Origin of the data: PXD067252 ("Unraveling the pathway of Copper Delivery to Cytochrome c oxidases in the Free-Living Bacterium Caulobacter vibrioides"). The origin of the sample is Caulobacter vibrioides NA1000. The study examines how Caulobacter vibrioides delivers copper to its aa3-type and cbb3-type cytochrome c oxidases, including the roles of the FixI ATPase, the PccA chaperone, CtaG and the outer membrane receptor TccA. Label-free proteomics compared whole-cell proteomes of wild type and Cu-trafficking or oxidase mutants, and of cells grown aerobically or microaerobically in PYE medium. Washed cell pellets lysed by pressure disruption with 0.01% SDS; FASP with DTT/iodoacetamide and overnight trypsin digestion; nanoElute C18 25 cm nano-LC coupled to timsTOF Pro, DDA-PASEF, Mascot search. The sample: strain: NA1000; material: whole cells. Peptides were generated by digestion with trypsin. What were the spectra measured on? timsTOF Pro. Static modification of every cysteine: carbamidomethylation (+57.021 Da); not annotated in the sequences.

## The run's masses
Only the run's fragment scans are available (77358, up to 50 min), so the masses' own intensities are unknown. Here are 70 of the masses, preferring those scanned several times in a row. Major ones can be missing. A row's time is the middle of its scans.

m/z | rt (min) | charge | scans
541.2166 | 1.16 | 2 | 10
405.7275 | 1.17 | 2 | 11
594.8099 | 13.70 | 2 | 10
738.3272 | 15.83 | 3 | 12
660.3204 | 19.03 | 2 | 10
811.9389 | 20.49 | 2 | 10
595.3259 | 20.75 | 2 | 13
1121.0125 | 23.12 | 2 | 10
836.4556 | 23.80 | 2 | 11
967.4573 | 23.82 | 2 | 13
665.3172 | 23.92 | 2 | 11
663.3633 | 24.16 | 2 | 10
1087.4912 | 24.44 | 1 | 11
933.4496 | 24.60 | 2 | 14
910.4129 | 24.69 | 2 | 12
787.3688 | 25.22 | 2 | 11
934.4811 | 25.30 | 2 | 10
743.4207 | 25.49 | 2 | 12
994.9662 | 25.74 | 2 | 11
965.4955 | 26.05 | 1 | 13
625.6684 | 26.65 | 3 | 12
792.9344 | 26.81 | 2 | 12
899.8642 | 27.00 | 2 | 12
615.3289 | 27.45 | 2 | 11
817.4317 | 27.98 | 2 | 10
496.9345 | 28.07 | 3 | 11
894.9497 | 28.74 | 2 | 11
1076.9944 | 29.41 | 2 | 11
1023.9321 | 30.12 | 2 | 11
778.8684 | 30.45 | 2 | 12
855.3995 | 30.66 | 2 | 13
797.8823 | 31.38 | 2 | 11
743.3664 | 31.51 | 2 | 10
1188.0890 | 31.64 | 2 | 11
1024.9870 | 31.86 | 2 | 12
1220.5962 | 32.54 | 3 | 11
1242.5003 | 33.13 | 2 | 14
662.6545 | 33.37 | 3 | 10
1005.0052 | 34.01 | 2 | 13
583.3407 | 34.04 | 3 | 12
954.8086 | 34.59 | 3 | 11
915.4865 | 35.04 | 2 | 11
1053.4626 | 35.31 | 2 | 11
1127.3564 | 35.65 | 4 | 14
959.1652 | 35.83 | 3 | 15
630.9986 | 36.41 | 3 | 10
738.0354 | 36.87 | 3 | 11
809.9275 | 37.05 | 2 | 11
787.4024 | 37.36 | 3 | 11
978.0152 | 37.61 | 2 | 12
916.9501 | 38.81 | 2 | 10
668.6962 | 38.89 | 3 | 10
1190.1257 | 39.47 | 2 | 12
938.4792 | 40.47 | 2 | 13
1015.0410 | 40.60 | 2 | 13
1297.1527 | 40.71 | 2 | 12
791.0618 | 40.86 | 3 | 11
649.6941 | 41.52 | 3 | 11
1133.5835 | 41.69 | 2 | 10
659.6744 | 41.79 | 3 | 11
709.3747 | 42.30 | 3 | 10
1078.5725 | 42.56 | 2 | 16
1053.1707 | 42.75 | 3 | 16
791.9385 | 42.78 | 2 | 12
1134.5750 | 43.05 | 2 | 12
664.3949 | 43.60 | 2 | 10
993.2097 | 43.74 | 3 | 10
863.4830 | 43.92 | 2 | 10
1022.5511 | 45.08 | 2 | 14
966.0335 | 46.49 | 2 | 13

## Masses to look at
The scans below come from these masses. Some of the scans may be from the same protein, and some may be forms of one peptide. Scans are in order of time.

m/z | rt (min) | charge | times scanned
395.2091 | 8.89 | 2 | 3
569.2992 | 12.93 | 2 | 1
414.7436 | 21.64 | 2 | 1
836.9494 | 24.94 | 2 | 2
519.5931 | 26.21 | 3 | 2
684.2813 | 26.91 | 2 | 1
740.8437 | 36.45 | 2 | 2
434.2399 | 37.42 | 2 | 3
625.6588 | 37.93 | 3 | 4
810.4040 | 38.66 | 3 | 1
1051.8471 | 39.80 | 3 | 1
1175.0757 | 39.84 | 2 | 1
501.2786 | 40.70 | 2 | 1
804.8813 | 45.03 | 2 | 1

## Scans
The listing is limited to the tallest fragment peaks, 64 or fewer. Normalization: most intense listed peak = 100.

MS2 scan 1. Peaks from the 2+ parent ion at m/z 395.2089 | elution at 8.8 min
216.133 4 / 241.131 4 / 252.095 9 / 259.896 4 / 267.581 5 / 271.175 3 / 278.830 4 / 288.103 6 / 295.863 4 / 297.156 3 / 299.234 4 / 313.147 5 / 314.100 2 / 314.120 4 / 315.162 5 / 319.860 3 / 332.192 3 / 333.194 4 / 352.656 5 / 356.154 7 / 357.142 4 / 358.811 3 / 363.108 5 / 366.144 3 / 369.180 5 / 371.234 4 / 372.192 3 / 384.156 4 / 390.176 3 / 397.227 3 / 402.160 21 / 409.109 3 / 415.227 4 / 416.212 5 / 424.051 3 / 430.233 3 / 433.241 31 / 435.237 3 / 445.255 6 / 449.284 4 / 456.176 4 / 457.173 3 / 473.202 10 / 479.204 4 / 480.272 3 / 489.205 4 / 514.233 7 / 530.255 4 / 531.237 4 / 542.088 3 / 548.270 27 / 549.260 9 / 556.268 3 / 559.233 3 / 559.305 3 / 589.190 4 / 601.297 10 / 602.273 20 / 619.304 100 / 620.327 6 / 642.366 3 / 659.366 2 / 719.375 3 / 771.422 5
First choice: AVADTNAK (near certain)
Protein: Conserved hypothetical membrane protein (CCNA_01724, A0A0H3C8N5)
Interpreted peaks:
216.133 4 = ? / 241.131 4 = ? / 252.095 9 = ? / 259.896 4 = ? / 267.581 5 = ? / 271.175 3 = ? / 278.830 4 = ? / 288.103 6 = ? / 295.863 4 = ? / 297.156 3 = ? / 299.234 4 = ? / 313.147 5 = ? / 314.100 2 = ? / 314.120 4 = ? / 315.162 5 = y(3)-NH3 / 319.860 3 = ? / 332.192 3 = y(3) / 333.194 4 = ? / 352.656 5 = ? / 356.154 7 = ? / 357.142 4 = ? / 358.811 3 = ? / 363.108 5 = ? / 366.144 3 = ? / 369.180 5 = ? / 371.234 4 = ? / 372.192 3 = ? / 384.156 4 = ? / 390.176 3 = ? / 397.227 3 = ? / 402.160 21 = ADTN internal / 409.109 3 = ? / 415.227 4 = y(4)-H2O / 416.212 5 = y(4)-NH3 / 424.051 3 = ? / 430.233 3 = ? / 433.241 31 = y(4) / 435.237 3 = ? / 445.255 6 = ? / 449.284 4 = ? / 456.176 4 = ? / 457.173 3 = ? / 473.202 10 = ? / 479.204 4 = ? / 480.272 3 = ? / 489.205 4 = ? / 514.233 7 = ? / 530.255 4 = y(5)-H2O / 531.237 4 = y(5)-NH3 / 542.088 3 = ? / 548.270 27 = y(5) / 549.260 9 = ? / 556.268 3 = ? / 559.233 3 = ? / 559.305 3 = ? / 589.190 4 = ? / 601.297 10 = y(6)-H2O / 602.273 20 = y(6)-NH3 / 619.304 100 = y(6) / 620.327 6 = ? / 642.366 3 = ? / 659.366 2 = ? / 719.375 3 = ? / 771.422 5 = ?

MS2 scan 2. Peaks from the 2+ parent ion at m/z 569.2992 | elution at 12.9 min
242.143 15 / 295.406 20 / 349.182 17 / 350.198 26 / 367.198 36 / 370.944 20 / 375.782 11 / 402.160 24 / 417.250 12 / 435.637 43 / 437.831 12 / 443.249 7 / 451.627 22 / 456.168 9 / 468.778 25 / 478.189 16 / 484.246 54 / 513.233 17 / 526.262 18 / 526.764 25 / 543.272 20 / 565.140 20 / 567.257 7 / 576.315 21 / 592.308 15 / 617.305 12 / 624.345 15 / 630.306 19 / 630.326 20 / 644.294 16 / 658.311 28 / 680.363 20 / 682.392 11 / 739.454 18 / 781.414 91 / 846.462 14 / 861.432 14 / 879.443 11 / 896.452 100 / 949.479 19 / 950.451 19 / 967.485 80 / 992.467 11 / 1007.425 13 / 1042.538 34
Against scan 1, this peptide measures about 348.18 Da heavier. Shifted by that mass: scan 1's y(3) to 680.363 (y(6) here), y(4) to 781.414 (y(7) here), y(5) to 896.452 (y(8) here), y(6) to 967.485 (y(9) here).
First choice: AVADTNAKGYK (near certain)
Protein: Conserved hypothetical membrane protein (CCNA_01724, A0A0H3C8N5)
Interpreted peaks:
242.143 15 = ? / 295.406 20 = ? / 349.182 17 = ? / 350.198 26 = ? / 367.198 36 = y(3) / 370.944 20 = ? / 375.782 11 = ? / 402.160 24 = ADTN internal / 417.250 12 = ? / 435.637 43 = ? / 437.831 12 = ? / 443.249 7 = ? / 451.627 22 = ? / 456.168 9 = ? / 468.778 25 = ? / 478.189 16 = ? / 484.246 54 = y(9)^2+ / 513.233 17 = ? / 526.262 18 = ? / 526.764 25 = ? / 543.272 20 = ? / 565.140 20 = ? / 567.257 7 = ? / 576.315 21 = ? / 592.308 15 = ? / 617.305 12 = ? / 624.345 15 = ? / 630.306 19 = ? / 630.326 20 = ? / 644.294 16 = ? / 658.311 28 = ? / 680.363 20 = y(6) / 682.392 11 = ? / 739.454 18 = ? / 781.414 91 = y(7) / 846.462 14 = ? / 861.432 14 = ? / 879.443 11 = ? / 896.452 100 = y(8) / 949.479 19 = y(9)-H2O / 950.451 19 = y(9)-NH3 / 967.485 80 = y(9) / 992.467 11 = ? / 1007.425 13 = ? / 1042.538 34 = ?

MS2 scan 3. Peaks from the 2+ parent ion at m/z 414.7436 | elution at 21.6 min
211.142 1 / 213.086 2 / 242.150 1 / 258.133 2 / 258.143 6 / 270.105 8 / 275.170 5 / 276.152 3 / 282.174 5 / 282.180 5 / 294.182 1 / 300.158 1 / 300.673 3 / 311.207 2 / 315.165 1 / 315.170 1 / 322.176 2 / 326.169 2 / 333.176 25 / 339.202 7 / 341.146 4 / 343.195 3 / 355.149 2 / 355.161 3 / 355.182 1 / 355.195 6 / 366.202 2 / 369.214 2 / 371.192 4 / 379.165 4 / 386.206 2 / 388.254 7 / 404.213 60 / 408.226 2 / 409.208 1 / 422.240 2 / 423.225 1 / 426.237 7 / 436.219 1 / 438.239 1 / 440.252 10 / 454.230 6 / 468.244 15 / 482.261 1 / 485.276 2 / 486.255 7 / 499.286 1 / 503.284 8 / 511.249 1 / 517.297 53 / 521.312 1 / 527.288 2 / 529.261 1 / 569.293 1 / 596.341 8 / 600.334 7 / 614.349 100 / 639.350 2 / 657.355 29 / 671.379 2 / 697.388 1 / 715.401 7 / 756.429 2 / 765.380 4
First choice: LTPLAGEK (near certain)
Protein: Conserved hypothetical membrane protein (CCNA_01724, A0A0H3C8N5)
Interpreted peaks:
211.142 1 = PL internal / 213.086 2 = ? / 242.150 1 = LAG internal / 258.133 2 = ? / 258.143 6 = y(2)-H2O / 270.105 8 = ? / 275.170 5 = ? / 276.152 3 = y(2) / 282.174 5 = ? / 282.180 5 = PLA internal / 294.182 1 = b(3)-H2O / 300.158 1 = ? / 300.673 3 = ? / 311.207 2 = ? / 315.165 1 = y(3)-H2O / 315.170 1 = ? / 322.176 2 = ? / 326.169 2 = ? / 333.176 25 = y(3) / 339.202 7 = PLAG internal / 341.146 4 = ? / 343.195 3 = ? / 355.149 2 = ? / 355.161 3 = ? / 355.182 1 = ? / 355.195 6 = ? / 366.202 2 = ? / 369.214 2 = ? / 371.192 4 = LAGE internal / 379.165 4 = ? / 386.206 2 = y(4)-H2O / 388.254 7 = ? / 404.213 60 = y(4) / 408.226 2 = ? / 409.208 1 = ? / 422.240 2 = ? / 423.225 1 = ? / 426.237 7 = ? / 436.219 1 = ? / 438.239 1 = ? / 440.252 10 = ? / 454.230 6 = ? / 468.244 15 = PLAGE internal / 482.261 1 = ? / 485.276 2 = ? / 486.255 7 = ? / 499.286 1 = y(5)-H2O / 503.284 8 = ? / 511.249 1 = ? / 517.297 53 = y(5) / 521.312 1 = ? / 527.288 2 = ? / 529.261 1 = ? / 569.293 1 = ? / 596.341 8 = y(6)-H2O / 600.334 7 = ? / 614.349 100 = y(6) / 639.350 2 = ? / 657.355 29 = ? / 671.379 2 = ? / 697.388 1 = y(7)-H2O / 715.401 7 = y(7) / 756.429 2 = ? / 765.380 4 = ?
Probable second peptide in the scan: AVGPDLAGK (2+, m/z 414.23): y(3) at 275.170 | y(4) at 388.254 | y(5) at 503.284 | y(6) at 600.334 | y(7) at 657.355

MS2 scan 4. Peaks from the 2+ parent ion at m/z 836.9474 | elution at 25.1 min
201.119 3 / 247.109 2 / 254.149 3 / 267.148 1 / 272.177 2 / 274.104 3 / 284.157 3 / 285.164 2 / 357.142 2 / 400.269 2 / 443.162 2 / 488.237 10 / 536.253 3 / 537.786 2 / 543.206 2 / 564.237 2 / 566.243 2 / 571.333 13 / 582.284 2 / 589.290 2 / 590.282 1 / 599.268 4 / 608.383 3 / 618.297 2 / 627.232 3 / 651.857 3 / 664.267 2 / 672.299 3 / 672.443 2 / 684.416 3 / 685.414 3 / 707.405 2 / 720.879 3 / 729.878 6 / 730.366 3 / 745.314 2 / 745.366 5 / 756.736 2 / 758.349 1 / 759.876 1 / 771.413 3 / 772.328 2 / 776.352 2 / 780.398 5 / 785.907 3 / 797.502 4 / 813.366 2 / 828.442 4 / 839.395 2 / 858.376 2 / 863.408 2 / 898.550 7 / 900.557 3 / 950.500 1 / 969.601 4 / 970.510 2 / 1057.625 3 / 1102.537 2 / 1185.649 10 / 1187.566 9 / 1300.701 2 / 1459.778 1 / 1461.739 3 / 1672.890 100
First choice: ITSADQ(deam)SATLIGNKPR (near certain)
Protein: TonB-dependent receptor (CCNA_03248, A0A0H3CB68)
Interpreted peaks:
201.119 3 = ? / 247.109 2 = ? / 254.149 3 = ? / 267.148 1 = ? / 272.177 2 = ? / 274.104 3 = SAD internal / 284.157 3 = b(3)-H2O / 285.164 2 = ? / 357.142 2 = ? / 400.269 2 = y(3) / 443.162 2 = ? / 488.237 10 = b(5) / 536.253 3 = ? / 537.786 2 = ? / 543.206 2 = ? / 564.237 2 = ? / 566.243 2 = ? / 571.333 13 = y(5) / 582.284 2 = ? / 589.290 2 = ? / 590.282 1 = ? / 599.268 4 = b(6)-H2O / 608.383 3 = ? / 618.297 2 = ? / 627.232 3 = ? / 651.857 3 = ? / 664.267 2 = ? / 672.299 3 = ? / 672.443 2 = ? / 684.416 3 = y(6) / 685.414 3 = ? / 707.405 2 = ? / 720.879 3 = y(14)-H2O^2+ / 729.878 6 = y(14)^2+ / 730.366 3 = ? / 745.314 2 = ? / 745.366 5 = ? / 756.736 2 = ? / 758.349 1 = ? / 759.876 1 = ? / 771.413 3 = y(15)-H2O^2+ / 772.328 2 = ? / 776.352 2 = ? / 780.398 5 = y(15)^2+ / 785.907 3 = ? / 797.502 4 = y(7) / 813.366 2 = ? / 828.442 4 = precursor-NH3^2+ / 839.395 2 = ? / 858.376 2 = b(9)-H2O / 863.408 2 = ? / 898.550 7 = y(8) / 900.557 3 = ? / 950.500 1 = ? / 969.601 4 = y(9) / 970.510 2 = ? / 1057.625 3 = ? / 1102.537 2 = ? / 1185.649 10 = y(11) / 1187.566 9 = ? / 1300.701 2 = y(12) / 1459.778 1 = ? / 1461.739 3 = ? / 1672.890 100 = precursor

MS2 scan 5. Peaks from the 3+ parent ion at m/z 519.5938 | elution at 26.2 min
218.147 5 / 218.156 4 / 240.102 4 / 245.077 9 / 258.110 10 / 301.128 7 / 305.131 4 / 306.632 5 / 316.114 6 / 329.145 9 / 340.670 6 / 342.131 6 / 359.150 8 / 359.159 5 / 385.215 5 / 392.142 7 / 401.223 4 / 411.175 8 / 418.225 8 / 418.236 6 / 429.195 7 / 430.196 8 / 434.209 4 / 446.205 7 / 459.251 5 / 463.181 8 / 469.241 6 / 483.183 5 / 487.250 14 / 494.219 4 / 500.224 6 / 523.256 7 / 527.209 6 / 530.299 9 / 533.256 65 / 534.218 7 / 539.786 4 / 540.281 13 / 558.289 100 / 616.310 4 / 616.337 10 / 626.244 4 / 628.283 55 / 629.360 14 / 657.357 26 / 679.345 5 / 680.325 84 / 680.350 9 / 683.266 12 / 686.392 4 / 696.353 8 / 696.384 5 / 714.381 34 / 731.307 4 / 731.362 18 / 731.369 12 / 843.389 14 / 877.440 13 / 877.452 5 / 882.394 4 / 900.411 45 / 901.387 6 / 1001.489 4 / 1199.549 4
First choice: KTQEAVGYFDEAAK (near certain)
Protein: Conserved hypothetical membrane protein (CCNA_01724, A0A0H3C8N5)
Interpreted peaks:
218.147 5 = y(2) / 218.156 4 = ? / 240.102 4 = ? / 245.077 9 = DE internal / 258.110 10 = QE internal / 301.128 7 = ? / 305.131 4 = ? / 306.632 5 = ? / 316.114 6 = DEA internal / 329.145 9 = QEA internal / 340.670 6 = y(6)^2+ / 342.131 6 = ? / 359.150 8 = ? / 359.159 5 = ? / 385.215 5 = ? / 392.142 7 = FDE internal / 401.223 4 = ? / 411.175 8 = ? / 418.225 8 = y(4) / 418.236 6 = ? / 429.195 7 = ? / 430.196 8 = TQEA internal / 434.209 4 = ? / 446.205 7 = ? / 459.251 5 = ? / 463.181 8 = FDEA internal / 469.241 6 = b(4)-H2O / 483.183 5 = ? / 487.250 14 = b(4) / 494.219 4 = ? / 500.224 6 = ? / 523.256 7 = ? / 527.209 6 = ? / 530.299 9 = ? / 533.256 65 = y(5) / 534.218 7 = ? / 539.786 4 = ? / 540.281 13 = b(5)-H2O / 558.289 100 = b(5) / 616.310 4 = ? / 616.337 10 = ? / 626.244 4 = ? / 628.283 55 = ? / 629.360 14 = a(6) / 657.357 26 = b(6) / 679.345 5 = ? / 680.325 84 = y(6) / 680.350 9 = ? / 683.266 12 = ? / 686.392 4 = ? / 696.353 8 = ? / 696.384 5 = ? / 714.381 34 = b(7) / 731.307 4 = ? / 731.362 18 = ? / 731.369 12 = ? / 843.389 14 = y(7) / 877.440 13 = b(8) / 877.452 5 = ? / 882.394 4 = y(8)-H2O / 900.411 45 = y(8) / 901.387 6 = ? / 1001.489 4 = ? / 1199.549 4 = y(11)

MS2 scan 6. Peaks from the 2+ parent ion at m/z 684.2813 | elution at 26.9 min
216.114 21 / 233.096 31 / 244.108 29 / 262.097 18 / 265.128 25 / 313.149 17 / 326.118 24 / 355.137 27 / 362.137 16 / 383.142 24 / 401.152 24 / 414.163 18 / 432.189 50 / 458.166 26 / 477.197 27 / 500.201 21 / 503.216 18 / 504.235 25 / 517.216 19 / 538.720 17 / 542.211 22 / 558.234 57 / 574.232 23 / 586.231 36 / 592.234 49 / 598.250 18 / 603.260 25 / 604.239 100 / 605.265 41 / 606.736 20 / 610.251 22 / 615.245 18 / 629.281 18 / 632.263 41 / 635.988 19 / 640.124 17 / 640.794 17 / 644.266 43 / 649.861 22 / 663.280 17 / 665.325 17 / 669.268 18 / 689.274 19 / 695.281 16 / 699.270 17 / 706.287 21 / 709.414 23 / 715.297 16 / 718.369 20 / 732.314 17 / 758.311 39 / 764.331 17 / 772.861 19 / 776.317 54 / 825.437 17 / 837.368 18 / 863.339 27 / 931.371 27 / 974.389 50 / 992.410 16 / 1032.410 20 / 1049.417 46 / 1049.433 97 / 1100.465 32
First choice: EMTGGQTASEGWGG (very likely)
Protein: Uncharacterized protein (CCNA_02676, A0A0H3CAD5)
Interpreted peaks:
216.114 21 = ? / 233.096 31 = a(2) / 244.108 29 = ? / 262.097 18 = ? / 265.128 25 = ? / 313.149 17 = ? / 326.118 24 = ? / 355.137 27 = ? / 362.137 16 = b(3) / 383.142 24 = ? / 401.152 24 = b(4)-H2O / 414.163 18 = ? / 432.189 50 = ? / 458.166 26 = b(5)-H2O / 477.197 27 = ? / 500.201 21 = ? / 503.216 18 = ? / 504.235 25 = ? / 517.216 19 = ? / 538.720 17 = ? / 542.211 22 = ? / 558.234 57 = ? / 574.232 23 = y(6)-H2O / 586.231 36 = b(6)-H2O / 592.234 49 = y(6) / 598.250 18 = ? / 603.260 25 = ? / 604.239 100 = b(6) / 605.265 41 = ? / 606.736 20 = ? / 610.251 22 = ? / 615.245 18 = ? / 629.281 18 = ? / 632.263 41 = ? / 635.988 19 = ? / 640.124 17 = ? / 640.794 17 = ? / 644.266 43 = ? / 649.861 22 = ? / 663.280 17 = y(7) / 665.325 17 = ? / 669.268 18 = ? / 689.274 19 = ? / 695.281 16 = ? / 699.270 17 = ? / 706.287 21 = ? / 709.414 23 = ? / 715.297 16 = ? / 718.369 20 = ? / 732.314 17 = ? / 758.311 39 = b(8)-H2O / 764.331 17 = y(8) / 772.861 19 = ? / 776.317 54 = b(8) / 825.437 17 = ? / 837.368 18 = ? / 863.339 27 = ? / 931.371 27 = ? / 974.389 50 = b(10)-H2O / 992.410 16 = b(10) / 1032.410 20 = b(11)-NH3 / 1049.417 46 = b(11) / 1049.433 97 = ? / 1100.465 32 = ?

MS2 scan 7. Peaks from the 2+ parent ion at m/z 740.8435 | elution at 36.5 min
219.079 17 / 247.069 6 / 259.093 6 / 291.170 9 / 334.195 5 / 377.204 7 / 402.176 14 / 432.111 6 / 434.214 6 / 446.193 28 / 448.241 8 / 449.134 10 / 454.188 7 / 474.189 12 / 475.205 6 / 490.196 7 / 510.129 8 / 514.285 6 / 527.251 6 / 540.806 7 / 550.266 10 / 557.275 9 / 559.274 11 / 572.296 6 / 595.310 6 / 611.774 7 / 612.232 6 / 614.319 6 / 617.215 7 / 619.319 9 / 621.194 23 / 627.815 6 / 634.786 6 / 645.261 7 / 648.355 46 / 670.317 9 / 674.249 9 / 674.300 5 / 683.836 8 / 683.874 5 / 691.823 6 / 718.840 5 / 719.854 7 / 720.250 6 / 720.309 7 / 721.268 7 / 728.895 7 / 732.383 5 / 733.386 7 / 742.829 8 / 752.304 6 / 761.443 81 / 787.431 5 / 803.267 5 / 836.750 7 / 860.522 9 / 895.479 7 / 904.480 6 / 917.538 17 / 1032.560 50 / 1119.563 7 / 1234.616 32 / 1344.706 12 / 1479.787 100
First choice: DMN(deam)SDGVISLAETK (very likely)
Protein: TonB-dependent receptor (CCNA_03248, A0A0H3CB68)
Interpreted peaks:
219.079 17 = a(2) / 247.069 6 = ? / 259.093 6 = ? / 291.170 9 = ? / 334.195 5 = ? / 377.204 7 = y(3) / 402.176 14 = ? / 432.111 6 = b(4)-NH3 / 434.214 6 = ? / 446.193 28 = ? / 448.241 8 = y(4) / 449.134 10 = b(4) / 454.188 7 = ? / 474.189 12 = ? / 475.205 6 = ? / 490.196 7 = ? / 510.129 8 = ? / 514.285 6 = ? / 527.251 6 = ? / 540.806 7 = ? / 550.266 10 = ? / 557.275 9 = ? / 559.274 11 = ? / 572.296 6 = ? / 595.310 6 = ? / 611.774 7 = ? / 612.232 6 = ? / 614.319 6 = ? / 617.215 7 = ? / 619.319 9 = ? / 621.194 23 = b(6) / 627.815 6 = ? / 634.786 6 = ? / 645.261 7 = ? / 648.355 46 = y(6) / 670.317 9 = ? / 674.249 9 = ? / 674.300 5 = ? / 683.836 8 = ? / 683.874 5 = ? / 691.823 6 = ? / 718.840 5 = ? / 719.854 7 = ? / 720.250 6 = b(7) / 720.309 7 = ? / 721.268 7 = ? / 728.895 7 = ? / 732.383 5 = ? / 733.386 7 = ? / 742.829 8 = ? / 752.304 6 = ? / 761.443 81 = y(7) / 787.431 5 = ? / 803.267 5 = ? / 836.750 7 = ? / 860.522 9 = y(8) / 895.479 7 = ? / 904.480 6 = ? / 917.538 17 = y(9) / 1032.560 50 = y(10) / 1119.563 7 = ? / 1234.616 32 = y(12) / 1344.706 12 = ? / 1479.787 100 = ?

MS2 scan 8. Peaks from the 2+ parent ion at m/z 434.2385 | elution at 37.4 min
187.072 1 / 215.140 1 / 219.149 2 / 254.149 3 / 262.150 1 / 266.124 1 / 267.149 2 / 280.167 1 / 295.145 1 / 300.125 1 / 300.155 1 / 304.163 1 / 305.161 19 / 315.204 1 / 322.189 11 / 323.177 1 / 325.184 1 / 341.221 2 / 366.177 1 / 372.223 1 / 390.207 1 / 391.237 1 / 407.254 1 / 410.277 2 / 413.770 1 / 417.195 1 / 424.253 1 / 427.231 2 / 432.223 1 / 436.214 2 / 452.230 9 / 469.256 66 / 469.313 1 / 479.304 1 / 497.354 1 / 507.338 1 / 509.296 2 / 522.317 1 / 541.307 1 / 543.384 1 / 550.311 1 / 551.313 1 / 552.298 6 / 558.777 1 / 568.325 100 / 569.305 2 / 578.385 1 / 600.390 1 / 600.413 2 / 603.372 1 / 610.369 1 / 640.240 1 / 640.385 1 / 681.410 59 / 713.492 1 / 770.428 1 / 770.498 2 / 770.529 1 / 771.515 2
First choice: GEIVFFR (near certain)
Protein: Uncharacterized protein (CCNA_02676, A0A0H3CAD5)
Interpreted peaks:
187.072 1 = b(2) / 215.140 1 = ? / 219.149 2 = ? / 254.149 3 = ? / 262.150 1 = ? / 266.124 1 = ? / 267.149 2 = FF-CO internal / 280.167 1 = ? / 295.145 1 = FF internal / 300.125 1 = ? / 300.155 1 = b(3) / 304.163 1 = ? / 305.161 19 = y(2)-NH3 / 315.204 1 = ? / 322.189 11 = y(2) / 323.177 1 = ? / 325.184 1 = ? / 341.221 2 = ? / 366.177 1 = ? / 372.223 1 = ? / 390.207 1 = ? / 391.237 1 = ? / 407.254 1 = ? / 410.277 2 = ? / 413.770 1 = ? / 417.195 1 = ? / 424.253 1 = ? / 427.231 2 = ? / 432.223 1 = ? / 436.214 2 = ? / 452.230 9 = y(3)-NH3 / 469.256 66 = y(3) / 469.313 1 = ? / 479.304 1 = ? / 497.354 1 = ? / 507.338 1 = ? / 509.296 2 = ? / 522.317 1 = ? / 541.307 1 = ? / 543.384 1 = ? / 550.311 1 = y(4)-H2O / 551.313 1 = ? / 552.298 6 = ? / 558.777 1 = ? / 568.325 100 = y(4) / 569.305 2 = ? / 578.385 1 = ? / 600.390 1 = ? / 600.413 2 = ? / 603.372 1 = ? / 610.369 1 = ? / 640.240 1 = ? / 640.385 1 = ? / 681.410 59 = y(5) / 713.492 1 = ? / 770.428 1 = ? / 770.498 2 = ? / 770.529 1 = ? / 771.515 2 = ?

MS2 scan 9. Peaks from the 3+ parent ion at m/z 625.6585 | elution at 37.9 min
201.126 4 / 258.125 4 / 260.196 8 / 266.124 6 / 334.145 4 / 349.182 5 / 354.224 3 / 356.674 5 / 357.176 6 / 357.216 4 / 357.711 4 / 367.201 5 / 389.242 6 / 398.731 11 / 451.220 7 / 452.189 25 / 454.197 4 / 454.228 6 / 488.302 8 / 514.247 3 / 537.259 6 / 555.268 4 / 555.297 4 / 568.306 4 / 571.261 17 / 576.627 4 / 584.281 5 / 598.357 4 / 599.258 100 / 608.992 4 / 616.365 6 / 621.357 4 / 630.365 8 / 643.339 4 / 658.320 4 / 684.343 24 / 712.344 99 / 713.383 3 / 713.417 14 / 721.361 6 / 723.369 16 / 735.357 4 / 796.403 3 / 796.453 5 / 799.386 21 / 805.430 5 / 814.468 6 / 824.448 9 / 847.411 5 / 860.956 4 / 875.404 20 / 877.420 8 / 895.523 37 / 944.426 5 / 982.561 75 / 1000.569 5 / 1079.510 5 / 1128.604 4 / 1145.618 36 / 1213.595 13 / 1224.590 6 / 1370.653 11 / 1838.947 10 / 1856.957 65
First choice: HQADFIYSVTPQVELK (near certain)
Protein: TonB-dependent receptor (CCNA_03248, A0A0H3CB68)
Interpreted peaks:
201.126 4 = VT internal / 258.125 4 = ? / 260.196 8 = y(2) / 266.124 6 = b(2) / 334.145 4 = ? / 349.182 5 = ? / 354.224 3 = ? / 356.674 5 = b(6)^2+ / 357.176 6 = QVE internal / 357.216 4 = y(6)^2+ / 357.711 4 = ? / 367.201 5 = ? / 389.242 6 = y(3) / 398.731 11 = y(7)-H2O^2+ / 451.220 7 = YSVT internal / 452.189 25 = b(4) / 454.197 4 = ? / 454.228 6 = PQVE internal / 488.302 8 = y(4) / 514.247 3 = ? / 537.259 6 = ? / 555.268 4 = ? / 555.297 4 = ? / 568.306 4 = ? / 571.261 17 = a(5) / 576.627 4 = ? / 584.281 5 = ? / 598.357 4 = y(5)-H2O / 599.258 100 = b(5) / 608.992 4 = ? / 616.365 6 = y(5) / 621.357 4 = ? / 630.365 8 = ? / 643.339 4 = ? / 658.320 4 = ? / 684.343 24 = a(6) / 712.344 99 = b(6) / 713.383 3 = ? / 713.417 14 = y(6) / 721.361 6 = ? / 723.369 16 = ? / 735.357 4 = b(13)-NH3^2+ / 796.403 3 = ? / 796.453 5 = y(7)-H2O / 799.386 21 = b(14)-H2O^2+ / 805.430 5 = y(14)^2+ / 814.468 6 = y(7) / 824.448 9 = ? / 847.411 5 = a(7) / 860.956 4 = y(15)-NH3^2+ / 875.404 20 = b(7) / 877.420 8 = ? / 895.523 37 = y(8)-H2O / 944.426 5 = b(8)-H2O / 982.561 75 = y(9)-H2O / 1000.569 5 = y(9) / 1079.510 5 = ? / 1128.604 4 = ? / 1145.618 36 = y(10)-H2O / 1213.595 13 = ? / 1224.590 6 = ? / 1370.653 11 = b(12)-NH3 / 1838.947 10 = ? / 1856.957 65 = ?

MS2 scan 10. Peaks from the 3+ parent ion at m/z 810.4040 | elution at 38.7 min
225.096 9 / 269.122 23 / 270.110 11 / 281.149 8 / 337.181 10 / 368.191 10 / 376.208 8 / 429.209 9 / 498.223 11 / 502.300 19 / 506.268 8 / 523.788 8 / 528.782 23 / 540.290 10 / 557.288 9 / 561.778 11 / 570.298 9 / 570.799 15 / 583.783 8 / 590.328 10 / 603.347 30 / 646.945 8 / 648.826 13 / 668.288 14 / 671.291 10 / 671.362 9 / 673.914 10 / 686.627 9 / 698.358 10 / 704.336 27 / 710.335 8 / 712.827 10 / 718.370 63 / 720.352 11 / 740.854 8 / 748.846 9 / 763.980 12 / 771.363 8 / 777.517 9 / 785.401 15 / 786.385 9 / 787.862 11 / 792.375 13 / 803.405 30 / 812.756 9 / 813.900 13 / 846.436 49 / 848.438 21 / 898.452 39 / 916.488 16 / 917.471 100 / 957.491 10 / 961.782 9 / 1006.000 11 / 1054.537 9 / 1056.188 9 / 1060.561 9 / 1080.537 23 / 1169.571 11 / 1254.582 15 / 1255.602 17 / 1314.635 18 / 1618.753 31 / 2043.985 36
First choice: NATVGFNVIGTTSSYAQDTNQLK (near certain)
Protein: TonB-dependent receptor (CCNA_03248, A0A0H3CB68)
Interpreted peaks:
225.096 9 = ? / 269.122 23 = b(3)-H2O / 270.110 11 = b(3)-NH3 / 281.149 8 = ? / 337.181 10 = ? / 368.191 10 = b(4)-H2O / 376.208 8 = ? / 429.209 9 = ? / 498.223 11 = ? / 502.300 19 = y(4) / 506.268 8 = ? / 523.788 8 = ? / 528.782 23 = ? / 540.290 10 = ? / 557.288 9 = ? / 561.778 11 = ? / 570.298 9 = ? / 570.799 15 = ? / 583.783 8 = ? / 590.328 10 = ? / 603.347 30 = y(5) / 646.945 8 = ? / 648.826 13 = ? / 668.288 14 = ? / 671.291 10 = ? / 671.362 9 = ? / 673.914 10 = ? / 686.627 9 = ? / 698.358 10 = ? / 704.336 27 = b(7) / 710.335 8 = ? / 712.827 10 = ? / 718.370 63 = y(6) / 720.352 11 = ? / 740.854 8 = ? / 748.846 9 = y(14)-NH3^2+ / 763.980 12 = ? / 771.363 8 = ? / 777.517 9 = ? / 785.401 15 = b(8)-H2O / 786.385 9 = b(8)-NH3 / 787.862 11 = ? / 792.375 13 = ? / 803.405 30 = b(8) / 812.756 9 = ? / 813.900 13 = y(15)^2+ / 846.436 49 = y(7) / 848.438 21 = ? / 898.452 39 = ? / 916.488 16 = b(9) / 917.471 100 = y(8) / 957.491 10 = ? / 961.782 9 = ? / 1006.000 11 = ? / 1054.537 9 = ? / 1056.188 9 = ? / 1060.561 9 = ? / 1080.537 23 = y(9) / 1169.571 11 = ? / 1254.582 15 = y(11) / 1255.602 17 = ? / 1314.635 18 = ? / 1618.753 31 = ? / 2043.985 36 = y(19)

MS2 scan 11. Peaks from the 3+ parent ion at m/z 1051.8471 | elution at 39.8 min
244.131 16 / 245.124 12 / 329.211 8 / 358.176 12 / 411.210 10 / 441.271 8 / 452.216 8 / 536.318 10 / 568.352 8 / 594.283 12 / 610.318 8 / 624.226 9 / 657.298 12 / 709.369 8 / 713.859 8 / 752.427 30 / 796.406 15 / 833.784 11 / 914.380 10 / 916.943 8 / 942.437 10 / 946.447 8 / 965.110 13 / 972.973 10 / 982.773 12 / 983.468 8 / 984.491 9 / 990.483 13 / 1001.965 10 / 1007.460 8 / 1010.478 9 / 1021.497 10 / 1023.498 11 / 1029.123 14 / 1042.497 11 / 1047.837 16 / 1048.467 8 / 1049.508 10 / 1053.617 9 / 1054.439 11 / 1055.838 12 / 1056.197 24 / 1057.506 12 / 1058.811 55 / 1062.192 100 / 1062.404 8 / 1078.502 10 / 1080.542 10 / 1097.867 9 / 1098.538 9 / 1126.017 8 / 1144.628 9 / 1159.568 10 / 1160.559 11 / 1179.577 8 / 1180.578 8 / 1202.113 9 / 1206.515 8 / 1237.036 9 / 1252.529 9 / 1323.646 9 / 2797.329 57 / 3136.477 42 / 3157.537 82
First choice: TAALPLGQPGRVDYDYNYLSYSTGVNYR (toss-up)
Protein: TonB-dependent receptor (CCNA_03248, A0A0H3CB68), if the peptide is right
Interpreted peaks:
244.131 16 = b(3) / 245.124 12 = ? / 329.211 8 = ? / 358.176 12 = ? / 411.210 10 = ? / 441.271 8 = ? / 452.216 8 = ? / 536.318 10 = ? / 568.352 8 = ? / 594.283 12 = ? / 610.318 8 = ? / 624.226 9 = ? / 657.298 12 = ? / 709.369 8 = y(6) / 713.859 8 = ? / 752.427 30 = b(8) / 796.406 15 = y(7) / 833.784 11 = ? / 914.380 10 = ? / 916.943 8 = ? / 942.437 10 = y(8)-NH3 / 946.447 8 = ? / 965.110 13 = ? / 972.973 10 = ? / 982.773 12 = ? / 983.468 8 = ? / 984.491 9 = ? / 990.483 13 = ? / 1001.965 10 = ? / 1007.460 8 = ? / 1010.478 9 = ? / 1021.497 10 = ? / 1023.498 11 = ? / 1029.123 14 = ? / 1042.497 11 = ? / 1047.837 16 = ? / 1048.467 8 = ? / 1049.508 10 = ? / 1053.617 9 = ? / 1054.439 11 = ? / 1055.838 12 = ? / 1056.197 24 = ? / 1057.506 12 = ? / 1058.811 55 = ? / 1062.192 100 = ? / 1062.404 8 = ? / 1078.502 10 = ? / 1080.542 10 = ? / 1097.867 9 = ? / 1098.538 9 = ? / 1126.017 8 = ? / 1144.628 9 = b(12)-NH3 / 1159.568 10 = y(10) / 1160.559 11 = ? / 1179.577 8 = b(21)^2+ / 1180.578 8 = ? / 1202.113 9 = ? / 1206.515 8 = ? / 1237.036 9 = ? / 1252.529 9 = ? / 1323.646 9 = ? / 2797.329 57 = y(24) / 3136.477 42 = ? / 3157.537 82 = ?

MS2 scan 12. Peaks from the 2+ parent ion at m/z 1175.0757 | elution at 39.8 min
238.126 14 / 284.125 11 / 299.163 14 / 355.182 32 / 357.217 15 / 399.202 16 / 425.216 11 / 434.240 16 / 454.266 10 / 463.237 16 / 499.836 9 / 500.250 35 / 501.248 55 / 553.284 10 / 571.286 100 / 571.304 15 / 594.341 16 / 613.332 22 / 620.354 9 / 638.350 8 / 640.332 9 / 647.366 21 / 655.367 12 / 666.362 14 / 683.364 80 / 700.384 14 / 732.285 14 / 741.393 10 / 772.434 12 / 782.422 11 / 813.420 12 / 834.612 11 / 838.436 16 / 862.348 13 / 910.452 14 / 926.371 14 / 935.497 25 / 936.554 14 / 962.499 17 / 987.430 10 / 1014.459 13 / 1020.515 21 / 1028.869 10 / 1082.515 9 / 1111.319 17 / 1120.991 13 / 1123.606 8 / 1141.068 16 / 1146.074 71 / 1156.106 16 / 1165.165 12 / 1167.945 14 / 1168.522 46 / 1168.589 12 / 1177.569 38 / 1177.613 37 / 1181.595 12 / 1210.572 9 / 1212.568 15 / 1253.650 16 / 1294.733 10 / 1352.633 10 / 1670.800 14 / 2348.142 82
First choice: AAATLPSAPPMMQM(ox)PPAVAPNAAQ (likely) / AAATLPSAPPMM(ox)QMPPAVAPNAAQ (long shot) / AAATLPSAPPM(ox)MQMPPAVAPNAAQ (long shot)
These differ only in where the modification sits.
Protein: Conserved hypothetical membrane protein (CCNA_01724, A0A0H3C8N5)
Interpreted peaks under the best match:
238.126 14 = ? / 284.125 11 = ? / 299.163 14 = ? / 355.182 32 = ? / 357.217 15 = ? / 399.202 16 = ? / 425.216 11 = ? / 434.240 16 = ? / 454.266 10 = ? / 463.237 16 = ? / 499.836 9 = ? / 500.250 35 = y(5) / 501.248 55 = ? / 553.284 10 = ? / 571.286 100 = y(6) / 571.304 15 = ? / 594.341 16 = ? / 613.332 22 = ? / 620.354 9 = ? / 638.350 8 = ? / 640.332 9 = ? / 647.366 21 = ? / 655.367 12 = ? / 666.362 14 = ? / 683.364 80 = b(8) / 700.384 14 = ? / 732.285 14 = PPMMQM(ox) internal / 741.393 10 = y(8) / 772.434 12 = ? / 782.422 11 = ? / 813.420 12 = ? / 834.612 11 = ? / 838.436 16 = y(9) / 862.348 13 = ? / 910.452 14 = ? / 926.371 14 = ? / 935.497 25 = y(10) / 936.554 14 = ? / 962.499 17 = ? / 987.430 10 = ? / 1014.459 13 = ? / 1020.515 21 = ? / 1028.869 10 = ? / 1082.515 9 = y(11) / 1111.319 17 = ? / 1120.991 13 = ? / 1123.606 8 = ? / 1141.068 16 = ? / 1146.074 71 = ? / 1156.106 16 = ? / 1165.165 12 = ? / 1167.945 14 = ? / 1168.522 46 = ? / 1168.589 12 = ? / 1177.569 38 = ? / 1177.613 37 = ? / 1181.595 12 = ? / 1210.572 9 = y(12) / 1212.568 15 = ? / 1253.650 16 = ? / 1294.733 10 = ? / 1352.633 10 = ? / 1670.800 14 = ? / 2348.142 82 = ?

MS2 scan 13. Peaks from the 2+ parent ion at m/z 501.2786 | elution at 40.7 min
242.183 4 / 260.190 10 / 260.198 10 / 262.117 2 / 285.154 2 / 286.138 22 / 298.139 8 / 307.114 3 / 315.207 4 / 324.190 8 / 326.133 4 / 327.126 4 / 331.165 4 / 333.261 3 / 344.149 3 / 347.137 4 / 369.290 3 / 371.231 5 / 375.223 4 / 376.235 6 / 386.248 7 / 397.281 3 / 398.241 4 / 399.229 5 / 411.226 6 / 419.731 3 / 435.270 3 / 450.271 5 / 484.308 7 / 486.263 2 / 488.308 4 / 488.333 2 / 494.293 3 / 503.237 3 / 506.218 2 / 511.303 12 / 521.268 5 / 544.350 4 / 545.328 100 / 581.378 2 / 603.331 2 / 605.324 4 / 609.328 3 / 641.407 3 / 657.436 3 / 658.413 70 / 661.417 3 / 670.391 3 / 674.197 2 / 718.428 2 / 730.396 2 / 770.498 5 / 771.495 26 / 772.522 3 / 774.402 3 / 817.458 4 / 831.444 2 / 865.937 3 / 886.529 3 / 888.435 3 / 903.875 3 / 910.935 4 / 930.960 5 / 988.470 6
First choice: IDDAVIVEK (likely)
Protein: Mechanosensitive ion channel protein MscS (B7Z12_13315, A0A258D260), if the peptide is right
Interpreted peaks:
242.183 4 = ? / 260.190 10 = ? / 260.198 10 = ? / 262.117 2 = ? / 285.154 2 = ? / 286.138 22 = ? / 298.139 8 = ? / 307.114 3 = ? / 315.207 4 = ? / 324.190 8 = ? / 326.133 4 = b(3)-H2O / 327.126 4 = ? / 331.165 4 = ? / 333.261 3 = ? / 344.149 3 = b(3) / 347.137 4 = ? / 369.290 3 = ? / 371.231 5 = ? / 375.223 4 = y(3) / 376.235 6 = ? / 386.248 7 = ? / 397.281 3 = ? / 398.241 4 = ? / 399.229 5 = ? / 411.226 6 = ? / 419.731 3 = ? / 435.270 3 = ? / 450.271 5 = ? / 484.308 7 = ? / 486.263 2 = ? / 488.308 4 = y(4) / 488.333 2 = ? / 494.293 3 = ? / 503.237 3 = ? / 506.218 2 = ? / 511.303 12 = ? / 521.268 5 = ? / 544.350 4 = ? / 545.328 100 = ? / 581.378 2 = ? / 603.331 2 = ? / 605.324 4 = ? / 609.328 3 = b(6)-H2O / 641.407 3 = ? / 657.436 3 = ? / 658.413 70 = y(6) / 661.417 3 = ? / 670.391 3 = ? / 674.197 2 = ? / 718.428 2 = ? / 730.396 2 = ? / 770.498 5 = ? / 771.495 26 = ? / 772.522 3 = ? / 774.402 3 = ? / 817.458 4 = ? / 831.444 2 = ? / 865.937 3 = ? / 886.529 3 = ? / 888.435 3 = ? / 903.875 3 = ? / 910.935 4 = ? / 930.960 5 = ? / 988.470 6 = ?

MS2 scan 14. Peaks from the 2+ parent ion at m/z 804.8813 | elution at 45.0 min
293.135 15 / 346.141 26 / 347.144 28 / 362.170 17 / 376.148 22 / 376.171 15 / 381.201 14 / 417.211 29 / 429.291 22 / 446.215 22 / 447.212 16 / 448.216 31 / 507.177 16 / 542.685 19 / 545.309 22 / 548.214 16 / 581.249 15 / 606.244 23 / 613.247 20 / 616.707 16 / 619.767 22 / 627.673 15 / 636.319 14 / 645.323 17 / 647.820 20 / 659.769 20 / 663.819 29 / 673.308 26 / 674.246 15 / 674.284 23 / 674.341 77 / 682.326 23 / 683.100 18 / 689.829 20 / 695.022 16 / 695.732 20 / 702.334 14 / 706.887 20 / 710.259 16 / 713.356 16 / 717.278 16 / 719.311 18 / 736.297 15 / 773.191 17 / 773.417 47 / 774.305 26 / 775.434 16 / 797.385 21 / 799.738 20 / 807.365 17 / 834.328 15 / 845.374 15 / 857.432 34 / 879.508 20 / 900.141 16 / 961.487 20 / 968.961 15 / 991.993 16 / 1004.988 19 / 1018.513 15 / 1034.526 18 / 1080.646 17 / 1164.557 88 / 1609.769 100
First choice: MVDVFDEVEEQLR (near certain)
Protein: Conserved hypothetical membrane protein (CCNA_01724, A0A0H3C8N5)
Interpreted peaks:
293.135 15 = ? / 346.141 26 = b(3) / 347.144 28 = ? / 362.170 17 = ? / 376.148 22 = ? / 376.171 15 = ? / 381.201 14 = ? / 417.211 29 = ? / 429.291 22 = ? / 446.215 22 = ? / 447.212 16 = ? / 448.216 31 = ? / 507.177 16 = ? / 542.685 19 = ? / 545.309 22 = y(4) / 548.214 16 = ? / 581.249 15 = ? / 606.244 23 = ? / 613.247 20 = ? / 616.707 16 = ? / 619.767 22 = ? / 627.673 15 = ? / 636.319 14 = ? / 645.323 17 = ? / 647.820 20 = ? / 659.769 20 = ? / 663.819 29 = ? / 673.308 26 = ? / 674.246 15 = ? / 674.284 23 = ? / 674.341 77 = y(5) / 682.326 23 = ? / 683.100 18 = ? / 689.829 20 = y(11)^2+ / 695.022 16 = ? / 695.732 20 = ? / 702.334 14 = ? / 706.887 20 = ? / 710.259 16 = ? / 713.356 16 = ? / 717.278 16 = ? / 719.311 18 = ? / 736.297 15 = ? / 773.191 17 = ? / 773.417 47 = y(6) / 774.305 26 = ? / 775.434 16 = ? / 797.385 21 = ? / 799.738 20 = ? / 807.365 17 = ? / 834.328 15 = ? / 845.374 15 = ? / 857.432 34 = ? / 879.508 20 = ? / 900.141 16 = ? / 961.487 20 = ? / 968.961 15 = ? / 991.993 16 = ? / 1004.988 19 = ? / 1018.513 15 = ? / 1034.526 18 = ? / 1080.646 17 = ? / 1164.557 88 = y(9) / 1609.769 100 = ?

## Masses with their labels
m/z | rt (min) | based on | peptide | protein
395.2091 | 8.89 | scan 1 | AVADTNAK | Conserved hypothetical membrane protein (A0A0H3C8N5)
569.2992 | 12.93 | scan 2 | AVADTNAKGYK | Conserved hypothetical membrane protein (A0A0H3C8N5)
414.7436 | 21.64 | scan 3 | LTPLAGEK | Conserved hypothetical membrane protein (A0A0H3C8N5)
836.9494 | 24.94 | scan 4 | ITSADQ(deam)SATLIGNKPR | TonB-dependent receptor (A0A0H3CB68)
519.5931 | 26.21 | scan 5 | KTQEAVGYFDEAAK | Conserved hypothetical membrane protein (A0A0H3C8N5)
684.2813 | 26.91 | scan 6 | EMTGGQTASEGWGG | Uncharacterized protein (A0A0H3CAD5)
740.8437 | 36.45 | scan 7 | DMN(deam)SDGVISLAETK | TonB-dependent receptor (A0A0H3CB68)
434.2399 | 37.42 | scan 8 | GEIVFFR | Uncharacterized protein (A0A0H3CAD5)
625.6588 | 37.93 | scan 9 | HQADFIYSVTPQVELK | TonB-dependent receptor (A0A0H3CB68)
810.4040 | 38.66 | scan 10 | NATVGFNVIGTTSSYAQDTNQLK | TonB-dependent receptor (A0A0H3CB68)
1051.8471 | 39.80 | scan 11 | TAALPLGQPGRVDYDYNYLSYSTGVNYR (uncertain) | TonB-dependent receptor (A0A0H3CB68), if the peptide is right
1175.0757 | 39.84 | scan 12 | AAATLPSAPPMMQM(ox)PPAVAPNAAQ (site uncertain) | Conserved hypothetical membrane protein (A0A0H3C8N5)
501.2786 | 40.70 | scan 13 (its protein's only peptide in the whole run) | IDDAVIVEK (uncertain) | Mechanosensitive ion channel protein MscS (A0A258D260), if the peptide is right (rests on one peptide)
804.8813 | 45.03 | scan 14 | MVDVFDEVEEQLR | Conserved hypothetical membrane protein (A0A0H3C8N5)

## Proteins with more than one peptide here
- Scans 1, 2, 3, 5, 12 and 14: 6 peptides of Conserved hypothetical membrane protein (CCNA_01724, A0A0H3C8N5). These scans cover residues 1-13, 81-91, 107-120, 152-159 and 227-250 of its 250 residues.
- Scans 4, 7, 9 and 10: 4 peptides of TonB-dependent receptor (CCNA_03248, A0A0H3CB68). These scans cover residues 553-566 and 717-771 of its 837 residues. Scan 11 may belong here too.
- Scans 6 and 8: 2 peptides of Uncharacterized protein (CCNA_02676, A0A0H3CAD5). These scans cover residues 184-190 and 285-298 of its 298 residues.